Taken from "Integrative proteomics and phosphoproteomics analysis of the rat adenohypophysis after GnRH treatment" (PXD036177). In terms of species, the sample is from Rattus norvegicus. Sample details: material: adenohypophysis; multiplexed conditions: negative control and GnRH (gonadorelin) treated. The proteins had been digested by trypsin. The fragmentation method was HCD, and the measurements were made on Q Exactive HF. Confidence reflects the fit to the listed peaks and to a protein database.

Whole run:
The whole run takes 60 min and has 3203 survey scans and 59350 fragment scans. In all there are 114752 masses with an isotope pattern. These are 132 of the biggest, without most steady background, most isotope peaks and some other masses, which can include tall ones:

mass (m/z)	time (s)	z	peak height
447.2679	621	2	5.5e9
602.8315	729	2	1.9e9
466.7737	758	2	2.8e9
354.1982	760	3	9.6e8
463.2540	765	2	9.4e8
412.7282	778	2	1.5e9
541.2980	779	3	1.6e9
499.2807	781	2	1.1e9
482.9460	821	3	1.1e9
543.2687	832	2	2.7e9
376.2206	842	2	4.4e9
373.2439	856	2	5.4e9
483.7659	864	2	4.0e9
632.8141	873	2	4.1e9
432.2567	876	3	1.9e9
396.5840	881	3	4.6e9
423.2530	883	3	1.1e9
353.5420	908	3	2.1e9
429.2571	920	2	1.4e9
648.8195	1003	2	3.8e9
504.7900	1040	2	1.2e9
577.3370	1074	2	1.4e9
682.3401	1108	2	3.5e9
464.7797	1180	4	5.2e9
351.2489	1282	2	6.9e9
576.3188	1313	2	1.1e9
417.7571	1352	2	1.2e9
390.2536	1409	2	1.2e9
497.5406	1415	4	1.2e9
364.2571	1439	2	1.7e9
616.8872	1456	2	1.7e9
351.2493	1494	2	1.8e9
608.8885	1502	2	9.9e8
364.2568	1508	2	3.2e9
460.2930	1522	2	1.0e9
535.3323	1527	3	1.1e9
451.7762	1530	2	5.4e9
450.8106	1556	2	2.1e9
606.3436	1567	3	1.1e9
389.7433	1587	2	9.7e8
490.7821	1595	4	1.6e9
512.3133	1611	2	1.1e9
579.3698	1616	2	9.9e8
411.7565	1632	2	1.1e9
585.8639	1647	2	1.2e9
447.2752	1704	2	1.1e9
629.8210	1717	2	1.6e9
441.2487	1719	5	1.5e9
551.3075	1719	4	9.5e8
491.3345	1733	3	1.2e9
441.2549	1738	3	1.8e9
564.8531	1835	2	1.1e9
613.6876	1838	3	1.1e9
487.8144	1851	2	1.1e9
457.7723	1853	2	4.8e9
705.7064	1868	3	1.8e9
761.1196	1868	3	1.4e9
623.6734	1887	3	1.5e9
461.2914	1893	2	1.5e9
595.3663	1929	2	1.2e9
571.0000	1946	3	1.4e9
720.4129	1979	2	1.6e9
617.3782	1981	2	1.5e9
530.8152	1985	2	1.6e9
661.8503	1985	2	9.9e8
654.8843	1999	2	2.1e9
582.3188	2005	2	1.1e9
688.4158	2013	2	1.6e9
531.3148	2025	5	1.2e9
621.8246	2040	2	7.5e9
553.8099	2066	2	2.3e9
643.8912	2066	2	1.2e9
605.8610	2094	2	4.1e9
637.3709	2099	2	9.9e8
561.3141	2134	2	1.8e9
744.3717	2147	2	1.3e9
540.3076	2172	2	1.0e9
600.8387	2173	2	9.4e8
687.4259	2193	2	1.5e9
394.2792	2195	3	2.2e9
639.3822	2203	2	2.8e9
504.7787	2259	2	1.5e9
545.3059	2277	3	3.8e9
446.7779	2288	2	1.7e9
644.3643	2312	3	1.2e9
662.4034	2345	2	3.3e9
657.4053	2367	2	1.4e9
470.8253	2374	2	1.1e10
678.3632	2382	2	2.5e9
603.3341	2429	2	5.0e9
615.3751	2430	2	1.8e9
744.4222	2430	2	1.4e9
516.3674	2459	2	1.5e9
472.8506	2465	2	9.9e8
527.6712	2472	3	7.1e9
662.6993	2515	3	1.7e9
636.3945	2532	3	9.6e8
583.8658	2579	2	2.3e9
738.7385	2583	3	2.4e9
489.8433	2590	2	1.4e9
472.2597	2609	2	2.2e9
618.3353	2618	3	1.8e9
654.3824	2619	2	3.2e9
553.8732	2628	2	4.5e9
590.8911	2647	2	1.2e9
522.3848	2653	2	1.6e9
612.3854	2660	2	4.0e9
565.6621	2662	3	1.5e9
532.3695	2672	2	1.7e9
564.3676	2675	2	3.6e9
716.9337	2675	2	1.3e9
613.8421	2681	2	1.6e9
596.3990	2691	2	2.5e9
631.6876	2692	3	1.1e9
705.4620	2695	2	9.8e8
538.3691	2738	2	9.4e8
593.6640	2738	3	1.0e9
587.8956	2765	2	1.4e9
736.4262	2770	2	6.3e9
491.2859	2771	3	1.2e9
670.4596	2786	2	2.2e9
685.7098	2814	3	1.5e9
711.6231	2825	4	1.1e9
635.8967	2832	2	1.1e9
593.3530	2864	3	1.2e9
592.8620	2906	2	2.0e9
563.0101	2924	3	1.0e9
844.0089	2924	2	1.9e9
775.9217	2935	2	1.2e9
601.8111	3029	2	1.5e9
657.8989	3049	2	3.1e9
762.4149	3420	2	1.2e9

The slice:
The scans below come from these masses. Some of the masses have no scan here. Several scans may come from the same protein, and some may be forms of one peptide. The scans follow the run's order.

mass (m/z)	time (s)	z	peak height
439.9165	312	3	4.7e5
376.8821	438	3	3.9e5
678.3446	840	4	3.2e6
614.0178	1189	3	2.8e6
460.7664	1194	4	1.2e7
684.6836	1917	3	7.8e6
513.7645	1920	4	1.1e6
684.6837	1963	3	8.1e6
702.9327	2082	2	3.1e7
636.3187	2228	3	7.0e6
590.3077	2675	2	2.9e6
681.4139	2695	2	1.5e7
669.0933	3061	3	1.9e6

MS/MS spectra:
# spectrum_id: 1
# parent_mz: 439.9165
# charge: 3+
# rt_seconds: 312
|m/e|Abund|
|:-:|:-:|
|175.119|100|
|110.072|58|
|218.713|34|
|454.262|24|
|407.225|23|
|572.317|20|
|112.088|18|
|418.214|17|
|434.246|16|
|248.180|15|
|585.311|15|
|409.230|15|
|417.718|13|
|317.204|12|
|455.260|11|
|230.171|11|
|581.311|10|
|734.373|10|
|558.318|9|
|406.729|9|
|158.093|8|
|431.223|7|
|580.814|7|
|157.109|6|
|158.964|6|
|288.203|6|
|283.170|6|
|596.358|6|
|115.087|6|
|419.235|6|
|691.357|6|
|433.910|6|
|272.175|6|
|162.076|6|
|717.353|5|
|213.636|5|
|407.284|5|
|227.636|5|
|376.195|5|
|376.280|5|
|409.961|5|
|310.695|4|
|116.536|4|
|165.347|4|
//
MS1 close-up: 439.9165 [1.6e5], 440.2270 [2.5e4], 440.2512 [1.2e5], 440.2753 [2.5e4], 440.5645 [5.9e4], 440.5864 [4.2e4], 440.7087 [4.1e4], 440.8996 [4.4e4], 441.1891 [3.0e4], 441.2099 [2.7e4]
Peptide: [TMT6plex]-SHLGERPHR - fair, 80% / none of these - speculative, 20%
Source protein: Zinc finger protein 605 (Zfp605, F1M278), if the peptide is right
Fragment matches: y1+ = 175.119, y3+ = 409.230, y4++ = 283.170, b1+ = 317.204, b2+ = 454.262, b2++ = 227.636, b6++ = 455.260, b8++ = 572.317, y1-H2O+ = 157.109, y1-NH3+ = 158.093, y6-NH3+ = 734.373, prec-H2O+++ = 433.910, prec-NH3+++ = 434.246, H immonium = 110.072, R-NH3 immonium = 112.088, tag ion = 230.171

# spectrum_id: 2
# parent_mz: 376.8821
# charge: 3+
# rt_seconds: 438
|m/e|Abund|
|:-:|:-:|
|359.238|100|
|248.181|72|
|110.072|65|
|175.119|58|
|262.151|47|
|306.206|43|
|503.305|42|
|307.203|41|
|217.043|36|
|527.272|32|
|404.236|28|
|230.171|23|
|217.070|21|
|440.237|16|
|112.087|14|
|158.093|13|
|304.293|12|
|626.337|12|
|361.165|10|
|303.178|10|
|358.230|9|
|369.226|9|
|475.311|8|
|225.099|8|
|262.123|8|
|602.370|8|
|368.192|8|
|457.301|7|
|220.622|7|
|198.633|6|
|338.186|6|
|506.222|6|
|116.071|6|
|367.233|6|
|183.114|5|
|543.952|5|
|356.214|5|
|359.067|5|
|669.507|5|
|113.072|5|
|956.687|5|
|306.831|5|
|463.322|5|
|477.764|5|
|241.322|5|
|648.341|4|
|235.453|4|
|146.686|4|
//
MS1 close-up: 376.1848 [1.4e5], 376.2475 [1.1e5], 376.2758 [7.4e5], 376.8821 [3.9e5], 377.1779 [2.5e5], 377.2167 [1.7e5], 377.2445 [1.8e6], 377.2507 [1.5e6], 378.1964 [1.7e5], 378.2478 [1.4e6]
Peptide: [TMT6plex]-SSVVSHQR - firm, 99%
Source protein: Zinc finger protein 605 (Zfp605, F1M278)
Fragment matches: y1+ = 175.119, y2+ = 303.178, y3+ = 440.237, y3++ = 220.622, y4+ = 527.272, y5+ = 626.337, b2+ = 404.236, b3+ = 503.305, b4+ = 602.370, b7++ = 477.764, y1-NH3+ = 158.093, a3+ = 475.311, H immonium = 110.072, R-NH3 immonium = 112.087, tag ion = 230.171

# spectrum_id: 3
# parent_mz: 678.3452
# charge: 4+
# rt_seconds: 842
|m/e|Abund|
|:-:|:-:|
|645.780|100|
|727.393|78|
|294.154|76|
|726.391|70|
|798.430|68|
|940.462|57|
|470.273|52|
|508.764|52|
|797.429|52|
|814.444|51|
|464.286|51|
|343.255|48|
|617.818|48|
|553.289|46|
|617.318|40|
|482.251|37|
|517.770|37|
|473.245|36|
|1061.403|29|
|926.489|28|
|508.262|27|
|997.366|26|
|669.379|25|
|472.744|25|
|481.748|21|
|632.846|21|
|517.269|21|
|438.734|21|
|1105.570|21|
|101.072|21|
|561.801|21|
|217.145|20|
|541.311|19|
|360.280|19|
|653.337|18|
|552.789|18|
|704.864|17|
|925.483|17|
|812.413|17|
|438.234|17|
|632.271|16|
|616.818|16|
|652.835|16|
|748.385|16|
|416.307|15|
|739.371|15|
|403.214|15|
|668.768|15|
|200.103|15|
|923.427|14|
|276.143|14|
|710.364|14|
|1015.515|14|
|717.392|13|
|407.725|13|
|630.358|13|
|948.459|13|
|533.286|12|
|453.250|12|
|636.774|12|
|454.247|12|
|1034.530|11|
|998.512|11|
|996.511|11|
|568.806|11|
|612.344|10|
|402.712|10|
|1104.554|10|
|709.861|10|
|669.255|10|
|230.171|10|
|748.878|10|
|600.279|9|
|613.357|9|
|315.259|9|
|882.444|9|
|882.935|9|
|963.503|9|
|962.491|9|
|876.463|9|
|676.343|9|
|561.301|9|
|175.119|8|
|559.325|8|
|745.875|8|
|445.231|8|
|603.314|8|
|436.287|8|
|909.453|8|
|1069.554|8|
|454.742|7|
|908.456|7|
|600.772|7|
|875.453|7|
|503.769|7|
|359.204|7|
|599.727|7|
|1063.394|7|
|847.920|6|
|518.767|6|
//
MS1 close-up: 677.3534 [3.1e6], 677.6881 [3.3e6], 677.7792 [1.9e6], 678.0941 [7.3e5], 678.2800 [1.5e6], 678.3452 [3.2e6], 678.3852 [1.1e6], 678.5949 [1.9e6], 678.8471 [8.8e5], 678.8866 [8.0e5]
Peptide: [TMT6plex]-REHANIDAQSGSQASNPSATVSPR with an M+1 precursor - firm, 99%
Source protein: NAD-dependent protein deacetylase sirtuin-2 (Sirt2, Q5RJQ4)
Fragment matches: y1+ = 175.119, y3+ = 359.204, y5+ = 559.325, y6+ = 630.358, y7+ = 717.392, y8+ = 814.444, y8++ = 407.725, y10+ = 1015.515, y10++ = 508.262, b7++ = 533.286, b8++ = 568.806, b10++ = 676.343, b11++ = 704.864, b12++ = 748.385, b13++ = 812.413, b14++ = 847.920, b16++ = 948.459, y5-H2O+ = 541.311, y6-H2O+ = 612.344, y8-NH3+ = 797.429, b12-H2O++ = 739.371, b15-H2O++ = 882.444, b15-NH3++ = 882.935, Q immonium = 101.072, tag ion = 230.171, y10++ iso1 = 508.764, y8-NH3+ iso1 = 798.430

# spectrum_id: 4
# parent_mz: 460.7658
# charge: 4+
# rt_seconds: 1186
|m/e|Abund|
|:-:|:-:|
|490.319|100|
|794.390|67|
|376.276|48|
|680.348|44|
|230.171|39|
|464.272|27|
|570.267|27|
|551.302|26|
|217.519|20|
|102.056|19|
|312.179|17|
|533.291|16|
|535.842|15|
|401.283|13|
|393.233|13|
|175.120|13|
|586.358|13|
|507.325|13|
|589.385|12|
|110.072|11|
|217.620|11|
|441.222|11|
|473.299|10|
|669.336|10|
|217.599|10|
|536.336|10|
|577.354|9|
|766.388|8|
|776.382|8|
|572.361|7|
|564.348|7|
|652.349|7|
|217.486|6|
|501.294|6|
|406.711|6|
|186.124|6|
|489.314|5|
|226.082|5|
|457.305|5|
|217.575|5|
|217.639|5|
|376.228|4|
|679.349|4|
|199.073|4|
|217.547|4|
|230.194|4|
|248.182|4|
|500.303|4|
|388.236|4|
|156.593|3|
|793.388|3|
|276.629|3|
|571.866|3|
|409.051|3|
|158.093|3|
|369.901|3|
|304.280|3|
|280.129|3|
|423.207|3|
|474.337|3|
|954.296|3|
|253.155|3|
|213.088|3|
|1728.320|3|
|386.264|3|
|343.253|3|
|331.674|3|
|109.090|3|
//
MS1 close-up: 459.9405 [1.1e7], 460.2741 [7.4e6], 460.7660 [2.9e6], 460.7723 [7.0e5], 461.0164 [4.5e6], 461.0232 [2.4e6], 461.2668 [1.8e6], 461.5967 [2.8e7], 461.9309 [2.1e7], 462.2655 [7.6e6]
Peptide: [TMT6plex]-ITK[TMT6plex]PDGTVEEHR - firm, 99%
Source protein: HCLS1-associated protein X-1 (Hax1, Q7TSE9)
Fragment matches: y1+ = 175.120, y2+ = 312.179, y2++ = 156.593, y3+ = 441.222, y4+ = 570.267, y5+ = 669.336, b1+ = 343.253, b3++ = 401.283, b5++ = 507.325, b6++ = 535.842, b7++ = 586.358, y1-NH3+ = 158.093, y3-H2O+ = 423.207, y4-H2O++ = 276.629, b7-H2O++ = 577.354, E immonium = 102.056, H immonium = 110.072, tag ion = 230.171

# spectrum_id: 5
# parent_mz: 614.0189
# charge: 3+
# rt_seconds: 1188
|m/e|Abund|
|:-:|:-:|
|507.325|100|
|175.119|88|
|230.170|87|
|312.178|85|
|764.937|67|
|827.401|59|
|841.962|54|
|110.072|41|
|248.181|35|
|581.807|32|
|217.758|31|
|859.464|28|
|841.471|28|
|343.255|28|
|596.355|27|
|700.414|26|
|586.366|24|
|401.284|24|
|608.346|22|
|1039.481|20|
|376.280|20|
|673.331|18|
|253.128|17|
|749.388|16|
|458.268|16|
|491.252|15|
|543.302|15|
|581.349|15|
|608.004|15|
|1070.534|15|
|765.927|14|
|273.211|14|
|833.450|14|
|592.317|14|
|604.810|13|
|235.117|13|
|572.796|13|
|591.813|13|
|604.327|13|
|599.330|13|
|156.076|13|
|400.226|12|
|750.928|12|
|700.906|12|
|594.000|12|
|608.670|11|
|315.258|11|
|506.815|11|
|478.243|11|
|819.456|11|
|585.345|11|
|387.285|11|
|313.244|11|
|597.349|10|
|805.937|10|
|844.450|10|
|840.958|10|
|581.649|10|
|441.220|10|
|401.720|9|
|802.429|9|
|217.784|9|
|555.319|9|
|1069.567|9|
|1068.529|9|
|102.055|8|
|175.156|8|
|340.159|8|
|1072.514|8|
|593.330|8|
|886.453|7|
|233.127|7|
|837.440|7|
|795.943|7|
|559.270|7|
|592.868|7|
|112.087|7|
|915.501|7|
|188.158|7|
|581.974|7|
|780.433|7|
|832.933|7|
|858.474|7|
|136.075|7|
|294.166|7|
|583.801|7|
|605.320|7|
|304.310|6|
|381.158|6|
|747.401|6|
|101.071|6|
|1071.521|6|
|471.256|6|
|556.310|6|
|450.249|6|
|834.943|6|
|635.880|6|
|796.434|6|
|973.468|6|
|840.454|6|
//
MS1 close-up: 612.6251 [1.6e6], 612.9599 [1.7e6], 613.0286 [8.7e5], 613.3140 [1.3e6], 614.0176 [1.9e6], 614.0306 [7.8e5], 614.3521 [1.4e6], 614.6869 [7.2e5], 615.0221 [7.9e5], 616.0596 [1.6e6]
The same neutral mass as scan 4, in a different charge state and at about the same time. Shared peaks include that scan's b1+, b3++, b5++, y1+, y2+ and y3+.
Peptide: [TMT6plex]-ITK[TMT6plex]PDGTVEEHR - firm, 99%
Source protein: HCLS1-associated protein X-1 (Hax1, Q7TSE9)
Fragment matches: y1+ = 175.119, y2+ = 312.178, y3+ = 441.220, y7+ = 827.401, y9+ = 1039.481, b1+ = 343.255, b3++ = 401.284, b5++ = 507.325, b9++ = 700.414, b10++ = 764.937, y2-H2O+ = 294.166, a1+ = 315.258, prec-NH3+++ = 608.346, E immonium = 102.055, H immonium = 110.072, R-NH3 immonium = 112.087, tag ion = 230.170

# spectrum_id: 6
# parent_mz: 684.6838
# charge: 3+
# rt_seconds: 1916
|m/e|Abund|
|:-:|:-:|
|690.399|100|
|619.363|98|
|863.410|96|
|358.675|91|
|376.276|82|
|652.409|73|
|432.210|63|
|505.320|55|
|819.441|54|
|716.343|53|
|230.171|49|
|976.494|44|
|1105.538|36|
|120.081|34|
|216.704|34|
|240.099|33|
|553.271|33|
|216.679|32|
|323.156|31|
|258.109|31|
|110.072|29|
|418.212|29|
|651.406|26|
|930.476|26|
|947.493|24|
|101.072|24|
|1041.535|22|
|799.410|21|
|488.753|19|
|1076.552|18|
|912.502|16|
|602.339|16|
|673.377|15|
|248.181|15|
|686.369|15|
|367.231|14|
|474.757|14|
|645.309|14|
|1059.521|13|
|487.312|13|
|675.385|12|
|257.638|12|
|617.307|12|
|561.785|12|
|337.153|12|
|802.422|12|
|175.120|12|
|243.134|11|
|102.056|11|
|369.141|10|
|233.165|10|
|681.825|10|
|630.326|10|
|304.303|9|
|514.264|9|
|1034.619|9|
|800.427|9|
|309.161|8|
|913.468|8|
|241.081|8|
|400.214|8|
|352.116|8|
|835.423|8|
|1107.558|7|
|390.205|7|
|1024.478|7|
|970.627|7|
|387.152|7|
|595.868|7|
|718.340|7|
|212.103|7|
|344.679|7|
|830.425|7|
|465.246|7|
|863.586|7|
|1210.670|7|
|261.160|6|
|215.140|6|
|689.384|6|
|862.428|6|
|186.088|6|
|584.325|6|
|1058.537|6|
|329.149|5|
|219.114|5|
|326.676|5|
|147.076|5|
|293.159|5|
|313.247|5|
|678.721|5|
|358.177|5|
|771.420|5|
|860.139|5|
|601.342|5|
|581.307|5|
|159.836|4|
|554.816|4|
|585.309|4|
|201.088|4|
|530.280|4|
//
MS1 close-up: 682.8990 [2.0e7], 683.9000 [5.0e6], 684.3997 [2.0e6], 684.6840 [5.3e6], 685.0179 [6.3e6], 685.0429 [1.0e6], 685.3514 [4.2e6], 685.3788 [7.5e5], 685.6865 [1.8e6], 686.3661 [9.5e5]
Peptide: [TMT6plex]-HM[Oxidation]MAFIEQEANEK[TMT6plex] - firm, 98%
Source protein: V-type proton ATPase subunit E 1 (Atp6v1e1, Q6PCU2)
Fragment matches: y1+ = 376.276, y2+ = 505.320, y3+ = 619.363, y4+ = 690.399, y5+ = 819.441, y6+ = 947.493, y7+ = 1076.552, b1+ = 367.231, b2+ = 514.264, b2++ = 257.638, b3+ = 645.309, b3++ = 323.156, b4+ = 716.343, b4++ = 358.675, b5+ = 863.410, b5++ = 432.210, b6+ = 976.494, b6++ = 488.753, b7+ = 1105.538, b7++ = 553.271, b8++ = 617.307, b9++ = 681.825, y2-H2O+ = 487.312, y3-NH3+ = 602.339, y4-NH3+ = 673.377, y5-NH3+ = 802.422, y6-NH3+ = 930.476, y6-H2O++ = 465.246, y7-H2O+ = 1058.537, y7-NH3+ = 1059.521, b3-CH4SO+ = 581.307, b5-CH4SO+ = 799.410, b6-CH4SO+ = 912.502, b7-CH4SO+ = 1041.535, internal-AN = 186.088, internal-EA = 201.088, internal-IE-CO = 215.140, internal-AF = 219.114, internal-FI-CO = 233.165, internal-EQ-H2O = 240.099, internal-IE = 243.134, internal-EQ = 258.109, internal-FI = 261.160, internal-EQE-H2O = 369.141, internal-EQE = 387.152, internal-FIE = 390.205, Q immonium = 101.072, E immonium = 102.056, H immonium = 110.072, F immonium = 120.081, tag ion = 230.171

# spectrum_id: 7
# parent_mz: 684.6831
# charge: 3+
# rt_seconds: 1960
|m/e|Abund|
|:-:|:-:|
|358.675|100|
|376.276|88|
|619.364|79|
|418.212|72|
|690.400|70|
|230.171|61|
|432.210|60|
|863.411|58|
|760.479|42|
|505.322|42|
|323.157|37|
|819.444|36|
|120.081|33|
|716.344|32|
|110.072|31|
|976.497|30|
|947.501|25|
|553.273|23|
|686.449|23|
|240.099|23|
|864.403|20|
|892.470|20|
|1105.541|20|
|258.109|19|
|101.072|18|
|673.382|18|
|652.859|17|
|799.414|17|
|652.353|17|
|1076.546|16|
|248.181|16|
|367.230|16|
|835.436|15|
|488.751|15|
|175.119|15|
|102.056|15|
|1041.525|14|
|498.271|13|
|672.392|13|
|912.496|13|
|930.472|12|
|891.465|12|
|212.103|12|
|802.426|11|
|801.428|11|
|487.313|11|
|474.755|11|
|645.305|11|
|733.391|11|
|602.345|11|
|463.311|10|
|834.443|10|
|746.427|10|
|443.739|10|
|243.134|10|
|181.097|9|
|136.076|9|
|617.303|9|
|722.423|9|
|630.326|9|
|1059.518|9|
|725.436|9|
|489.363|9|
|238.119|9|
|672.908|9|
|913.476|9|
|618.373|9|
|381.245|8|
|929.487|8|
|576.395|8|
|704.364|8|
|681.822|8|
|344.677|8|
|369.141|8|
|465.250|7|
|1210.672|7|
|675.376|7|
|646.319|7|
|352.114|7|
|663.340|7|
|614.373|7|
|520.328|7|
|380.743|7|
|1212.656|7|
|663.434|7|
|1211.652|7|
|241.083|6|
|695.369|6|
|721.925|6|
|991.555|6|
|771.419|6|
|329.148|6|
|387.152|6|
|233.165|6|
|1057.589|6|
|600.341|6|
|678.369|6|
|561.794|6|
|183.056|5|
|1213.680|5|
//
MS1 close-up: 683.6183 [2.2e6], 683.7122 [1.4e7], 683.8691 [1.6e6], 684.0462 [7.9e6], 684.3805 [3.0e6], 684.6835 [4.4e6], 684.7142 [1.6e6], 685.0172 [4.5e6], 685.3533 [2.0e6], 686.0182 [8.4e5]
The same precursor as scan 6. A modification may sit on another residue here, which would move the fragments between the two sites. Recurring here: scan 6's b9++, y1+, y2+, y3+, y4+, y5+, y6+ and y7+.
Peptide: [TMT6plex]-HMM[Oxidation]AFIEQEANEK[TMT6plex] - firm, 98%
Source protein: V-type proton ATPase subunit E 1 (Atp6v1e1, Q6PCU2)
Fragment matches: y1+ = 376.276, y2+ = 505.322, y3+ = 619.364, y4+ = 690.400, y5+ = 819.444, y6+ = 947.501, y7+ = 1076.546, b1+ = 367.230, b2+ = 498.271, b3+ = 645.305, b3++ = 323.157, b4+ = 716.344, b4++ = 358.675, b5+ = 863.411, b5++ = 432.210, b6+ = 976.497, b6++ = 488.751, b7+ = 1105.541, b7++ = 553.273, b8++ = 617.303, b9++ = 681.822, y2-H2O+ = 487.313, y4-H2O+ = 672.392, y5-H2O+ = 801.428, y6-H2O+ = 929.487, y6-NH3+ = 930.472, y6-H2O++ = 465.250, y7-NH3+ = 1059.518, y10-H2O++ = 695.369, b5-CH4SO+ = 799.414, b6-CH4SO+ = 912.496, internal-EQ-H2O = 240.099, internal-IE = 243.134, internal-EQ = 258.109, internal-QEA = 329.148, internal-EQE-H2O = 369.141, internal-EQE = 387.152, Q immonium = 101.072, E immonium = 102.056, H immonium = 110.072, F immonium = 120.081, tag ion = 230.171, y5-H2O+ iso1 = 802.426
Another precursor seems to contribute: [TMT6plex]-STSIDTGPTEAPSSLK[TMT6plex] (3+, m/z 683.71): y2+ = 489.363, y3+ = 576.395, b5+ = 733.391, y5+ = 760.479, b6+ = 834.443, b7+ = 891.465

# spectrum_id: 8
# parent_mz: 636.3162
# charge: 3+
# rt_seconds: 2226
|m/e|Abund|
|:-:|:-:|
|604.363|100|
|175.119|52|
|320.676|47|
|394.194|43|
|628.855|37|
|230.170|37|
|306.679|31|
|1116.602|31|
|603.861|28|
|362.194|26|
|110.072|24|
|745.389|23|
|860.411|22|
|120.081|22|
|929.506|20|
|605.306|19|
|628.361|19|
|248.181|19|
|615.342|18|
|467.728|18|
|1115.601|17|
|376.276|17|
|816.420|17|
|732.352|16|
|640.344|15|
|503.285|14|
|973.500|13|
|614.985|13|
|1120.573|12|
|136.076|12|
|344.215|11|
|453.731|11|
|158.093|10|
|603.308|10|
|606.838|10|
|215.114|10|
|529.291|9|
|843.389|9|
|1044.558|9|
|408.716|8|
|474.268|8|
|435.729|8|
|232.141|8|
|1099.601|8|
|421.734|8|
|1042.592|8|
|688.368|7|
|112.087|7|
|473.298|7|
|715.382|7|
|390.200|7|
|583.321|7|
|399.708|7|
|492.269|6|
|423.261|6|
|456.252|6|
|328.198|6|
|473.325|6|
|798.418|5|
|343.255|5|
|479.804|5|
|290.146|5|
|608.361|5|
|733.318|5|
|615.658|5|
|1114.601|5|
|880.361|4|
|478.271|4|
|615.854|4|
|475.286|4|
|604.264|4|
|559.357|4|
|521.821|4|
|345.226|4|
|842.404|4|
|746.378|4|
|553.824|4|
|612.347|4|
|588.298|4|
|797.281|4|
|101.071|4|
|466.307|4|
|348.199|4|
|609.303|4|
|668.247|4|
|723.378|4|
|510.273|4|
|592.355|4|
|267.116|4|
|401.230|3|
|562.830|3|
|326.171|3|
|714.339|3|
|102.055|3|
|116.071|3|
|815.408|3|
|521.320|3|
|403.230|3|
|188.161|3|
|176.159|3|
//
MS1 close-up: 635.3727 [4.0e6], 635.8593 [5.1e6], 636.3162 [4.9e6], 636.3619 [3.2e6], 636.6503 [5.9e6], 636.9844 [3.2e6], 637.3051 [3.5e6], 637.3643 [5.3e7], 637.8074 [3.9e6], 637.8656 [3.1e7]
Peptide: [TMT6plex]-C[Carbamidomethyl]LHM[Oxidation]FLQEEAIDR - firm, 99%
Source protein: RCG36369, isoform CRA_b (rCG_36369, A6IQ98)
Fragment matches: y1+ = 175.119, y2+ = 290.146, y3+ = 403.230, y4+ = 474.268, y5+ = 603.308, y6+ = 732.352, y7+ = 860.411, y8+ = 973.500, y9+ = 1120.573, b1+ = 390.200, b2+ = 503.285, b3+ = 640.344, b3++ = 320.676, b4++ = 394.194, b5++ = 467.728, b7++ = 588.298, y1-NH3+ = 158.093, y4-H2O+ = 456.252, y6-H2O+ = 714.339, y7-H2O+ = 842.404, y7-NH3+ = 843.389, b4-CH4SO+ = 723.378, a2+ = 475.286, a3+ = 612.347, prec-CH4SO+++ = 614.985, Q immonium = 101.071, E immonium = 102.055, H immonium = 110.072, R-NH3 immonium = 112.087, F immonium = 120.081, tag ion = 230.170

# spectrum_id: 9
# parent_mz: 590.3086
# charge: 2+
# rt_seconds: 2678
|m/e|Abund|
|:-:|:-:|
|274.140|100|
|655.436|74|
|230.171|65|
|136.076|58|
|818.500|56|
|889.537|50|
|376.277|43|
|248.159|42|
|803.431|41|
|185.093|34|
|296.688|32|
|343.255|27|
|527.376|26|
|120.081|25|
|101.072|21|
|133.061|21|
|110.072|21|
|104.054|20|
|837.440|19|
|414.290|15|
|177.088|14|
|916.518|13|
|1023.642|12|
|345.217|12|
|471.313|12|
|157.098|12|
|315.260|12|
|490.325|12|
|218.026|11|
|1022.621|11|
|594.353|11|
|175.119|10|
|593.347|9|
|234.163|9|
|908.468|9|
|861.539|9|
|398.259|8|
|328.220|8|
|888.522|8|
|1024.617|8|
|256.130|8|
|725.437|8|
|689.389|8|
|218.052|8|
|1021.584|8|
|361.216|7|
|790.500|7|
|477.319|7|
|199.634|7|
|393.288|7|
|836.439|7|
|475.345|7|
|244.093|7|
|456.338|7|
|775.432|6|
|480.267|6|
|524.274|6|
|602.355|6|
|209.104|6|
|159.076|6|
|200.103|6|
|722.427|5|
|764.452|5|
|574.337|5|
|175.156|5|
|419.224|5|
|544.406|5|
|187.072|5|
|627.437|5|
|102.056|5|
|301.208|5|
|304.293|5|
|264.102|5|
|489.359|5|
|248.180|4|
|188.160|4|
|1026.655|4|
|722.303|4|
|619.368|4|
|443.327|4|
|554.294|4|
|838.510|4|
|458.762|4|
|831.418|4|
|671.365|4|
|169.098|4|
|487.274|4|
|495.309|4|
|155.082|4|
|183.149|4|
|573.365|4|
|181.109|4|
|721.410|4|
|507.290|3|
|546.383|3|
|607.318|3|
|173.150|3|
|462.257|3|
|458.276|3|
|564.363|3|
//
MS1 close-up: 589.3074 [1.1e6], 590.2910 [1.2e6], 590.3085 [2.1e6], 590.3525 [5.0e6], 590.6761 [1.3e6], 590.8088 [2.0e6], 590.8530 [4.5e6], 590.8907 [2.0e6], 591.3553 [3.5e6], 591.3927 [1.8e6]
Peptide: [TMT6plex]-IQMSNLMN - fair, 80% / none of these - speculative, 20%
Source protein: V-type proton ATPase subunit E 1 (Atp6v1e1, Q6PCU2), if the peptide is right
Fragment matches: y1+ = 133.061, y2+ = 264.102, b1+ = 343.255, b2+ = 471.313, b3+ = 602.355, b4+ = 689.389, b5+ = 803.431, b6+ = 916.518, a1+ = 315.260, a5+ = 775.432, a6+ = 888.522, Q immonium = 101.072, M immonium = 104.054, tag ion = 230.171

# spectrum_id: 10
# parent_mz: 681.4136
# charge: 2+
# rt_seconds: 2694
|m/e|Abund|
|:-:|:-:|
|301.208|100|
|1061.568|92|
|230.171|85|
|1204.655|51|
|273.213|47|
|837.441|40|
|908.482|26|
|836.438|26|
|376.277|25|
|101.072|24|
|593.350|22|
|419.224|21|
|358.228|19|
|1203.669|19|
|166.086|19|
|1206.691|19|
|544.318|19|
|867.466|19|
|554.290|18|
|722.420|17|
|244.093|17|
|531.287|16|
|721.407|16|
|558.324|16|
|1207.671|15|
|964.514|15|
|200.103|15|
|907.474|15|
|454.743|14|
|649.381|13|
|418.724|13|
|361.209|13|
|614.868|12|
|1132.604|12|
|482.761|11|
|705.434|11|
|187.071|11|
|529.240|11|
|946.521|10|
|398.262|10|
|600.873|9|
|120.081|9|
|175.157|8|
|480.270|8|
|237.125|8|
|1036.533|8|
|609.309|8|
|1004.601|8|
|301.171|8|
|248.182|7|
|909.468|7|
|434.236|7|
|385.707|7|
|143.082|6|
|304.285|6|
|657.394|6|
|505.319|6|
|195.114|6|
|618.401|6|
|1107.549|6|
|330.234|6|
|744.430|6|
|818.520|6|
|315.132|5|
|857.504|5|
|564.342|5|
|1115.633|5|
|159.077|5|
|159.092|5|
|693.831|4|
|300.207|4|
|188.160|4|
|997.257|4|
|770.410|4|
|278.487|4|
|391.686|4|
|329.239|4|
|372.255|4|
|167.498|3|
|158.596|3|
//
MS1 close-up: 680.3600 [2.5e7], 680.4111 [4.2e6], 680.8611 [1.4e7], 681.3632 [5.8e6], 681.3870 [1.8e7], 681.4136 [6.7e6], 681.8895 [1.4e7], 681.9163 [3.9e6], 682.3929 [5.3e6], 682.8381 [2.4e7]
Peptide: [TMT6plex]-QWLSLEK[TMT6plex] - good, 90%
Source protein: DnaJ (Hsp40) homolog, subfamily A, member 4 (Dnaja4, Q4QR73)
Fragment matches: y1+ = 376.277, y2+ = 505.319, y3+ = 618.401, y4+ = 705.434, y5+ = 818.520, y6+ = 1004.601, b1+ = 358.228, b2+ = 544.318, b3+ = 657.394, b4+ = 744.430, b5+ = 857.504, a1+ = 330.234, Q immonium = 101.072, W immonium = 159.092, tag ion = 230.171

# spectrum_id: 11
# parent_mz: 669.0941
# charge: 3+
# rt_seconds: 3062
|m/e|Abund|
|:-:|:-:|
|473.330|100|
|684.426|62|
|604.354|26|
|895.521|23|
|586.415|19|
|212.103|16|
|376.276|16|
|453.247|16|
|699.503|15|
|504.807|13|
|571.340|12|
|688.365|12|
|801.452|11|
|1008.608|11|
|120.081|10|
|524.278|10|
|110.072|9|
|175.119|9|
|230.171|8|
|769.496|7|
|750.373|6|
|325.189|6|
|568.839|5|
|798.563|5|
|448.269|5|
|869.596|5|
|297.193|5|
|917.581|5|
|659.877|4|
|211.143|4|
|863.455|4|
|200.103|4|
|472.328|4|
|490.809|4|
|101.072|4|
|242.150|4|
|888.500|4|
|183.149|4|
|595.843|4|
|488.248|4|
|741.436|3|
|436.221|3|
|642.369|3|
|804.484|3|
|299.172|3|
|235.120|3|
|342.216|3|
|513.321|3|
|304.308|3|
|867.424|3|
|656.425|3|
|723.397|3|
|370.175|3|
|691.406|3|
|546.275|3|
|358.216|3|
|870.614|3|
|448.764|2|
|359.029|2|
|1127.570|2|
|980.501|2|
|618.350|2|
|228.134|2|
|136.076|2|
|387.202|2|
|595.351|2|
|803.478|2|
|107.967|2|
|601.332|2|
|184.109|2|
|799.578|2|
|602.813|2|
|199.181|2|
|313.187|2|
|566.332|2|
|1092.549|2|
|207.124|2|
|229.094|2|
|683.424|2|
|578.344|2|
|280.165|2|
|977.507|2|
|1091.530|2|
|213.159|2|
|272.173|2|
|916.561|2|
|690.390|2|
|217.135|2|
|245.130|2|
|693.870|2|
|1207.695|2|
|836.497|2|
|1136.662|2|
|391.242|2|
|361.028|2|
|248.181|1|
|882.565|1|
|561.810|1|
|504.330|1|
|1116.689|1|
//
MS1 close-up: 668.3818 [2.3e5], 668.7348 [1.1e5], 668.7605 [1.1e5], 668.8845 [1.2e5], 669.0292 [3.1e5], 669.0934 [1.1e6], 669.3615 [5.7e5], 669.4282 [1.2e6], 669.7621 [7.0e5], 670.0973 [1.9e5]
Peptide: [TMT6plex]-QGGVLPNIQAVLLPK[TMT6plex] - firm, 99%
Source protein: Histone H2A (H2ax, A0ABK0LP06) (or a close relative)
Fragment matches: y1+ = 376.276, y2+ = 473.330, y3+ = 586.415, y4+ = 699.503, y5+ = 798.563, y6+ = 869.596, b4+ = 571.340, b5+ = 684.426, b7+ = 895.521, b8+ = 1008.608, b9+ = 1136.662, b10+ = 1207.695, internal-LP-CO = 183.149, internal-PN-CO = 184.109, internal-QA = 200.103, internal-LP = 211.143, internal-PN = 212.103, internal-VL = 213.159, internal-NI = 228.134, internal-IQ = 242.150, internal-QAV = 299.172, internal-IQA = 313.187, internal-LPN = 325.189, internal-PNIQ = 453.247, Q immonium = 101.072, tag ion = 230.171

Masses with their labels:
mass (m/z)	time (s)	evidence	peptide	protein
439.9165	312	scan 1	[TMT6plex]-SHLGERPHR (uncertain)	Zfp605, if the peptide is right
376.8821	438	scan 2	[TMT6plex]-SSVVSHQR	Zfp605
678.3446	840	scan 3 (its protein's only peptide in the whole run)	[TMT6plex]-REHANIDAQSGSQASNPSATVSPR with an M+1 precursor	Sirt2 (rests on one peptide)
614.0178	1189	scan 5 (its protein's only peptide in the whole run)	[TMT6plex]-ITK[TMT6plex]PDGTVEEHR	Hax1 (rests on one peptide)
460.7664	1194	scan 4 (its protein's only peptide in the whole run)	[TMT6plex]-ITK[TMT6plex]PDGTVEEHR	Hax1 (rests on one peptide)
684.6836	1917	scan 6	[TMT6plex]-HM[Oxidation]MAFIEQEANEK[TMT6plex]	Atp6v1e1
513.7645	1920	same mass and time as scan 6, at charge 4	[TMT6plex]-HM[Oxidation]MAFIEQEANEK[TMT6plex]	Atp6v1e1
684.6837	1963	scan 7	[TMT6plex]-HMM[Oxidation]AFIEQEANEK[TMT6plex]	Atp6v1e1
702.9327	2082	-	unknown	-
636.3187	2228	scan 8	[TMT6plex]-C[Carbamidomethyl]LHM[Oxidation]FLQEEAIDR	RCG36369, isoform CRA_b (A6IQ98)
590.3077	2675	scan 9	[TMT6plex]-IQMSNLMN (uncertain)	Atp6v1e1, if the peptide is right
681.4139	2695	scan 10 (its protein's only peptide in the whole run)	[TMT6plex]-QWLSLEK[TMT6plex]	Dnaja4 (rests on one peptide)
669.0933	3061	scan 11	[TMT6plex]-QGGVLPNIQAVLLPK[TMT6plex]	H2ax (or a close relative)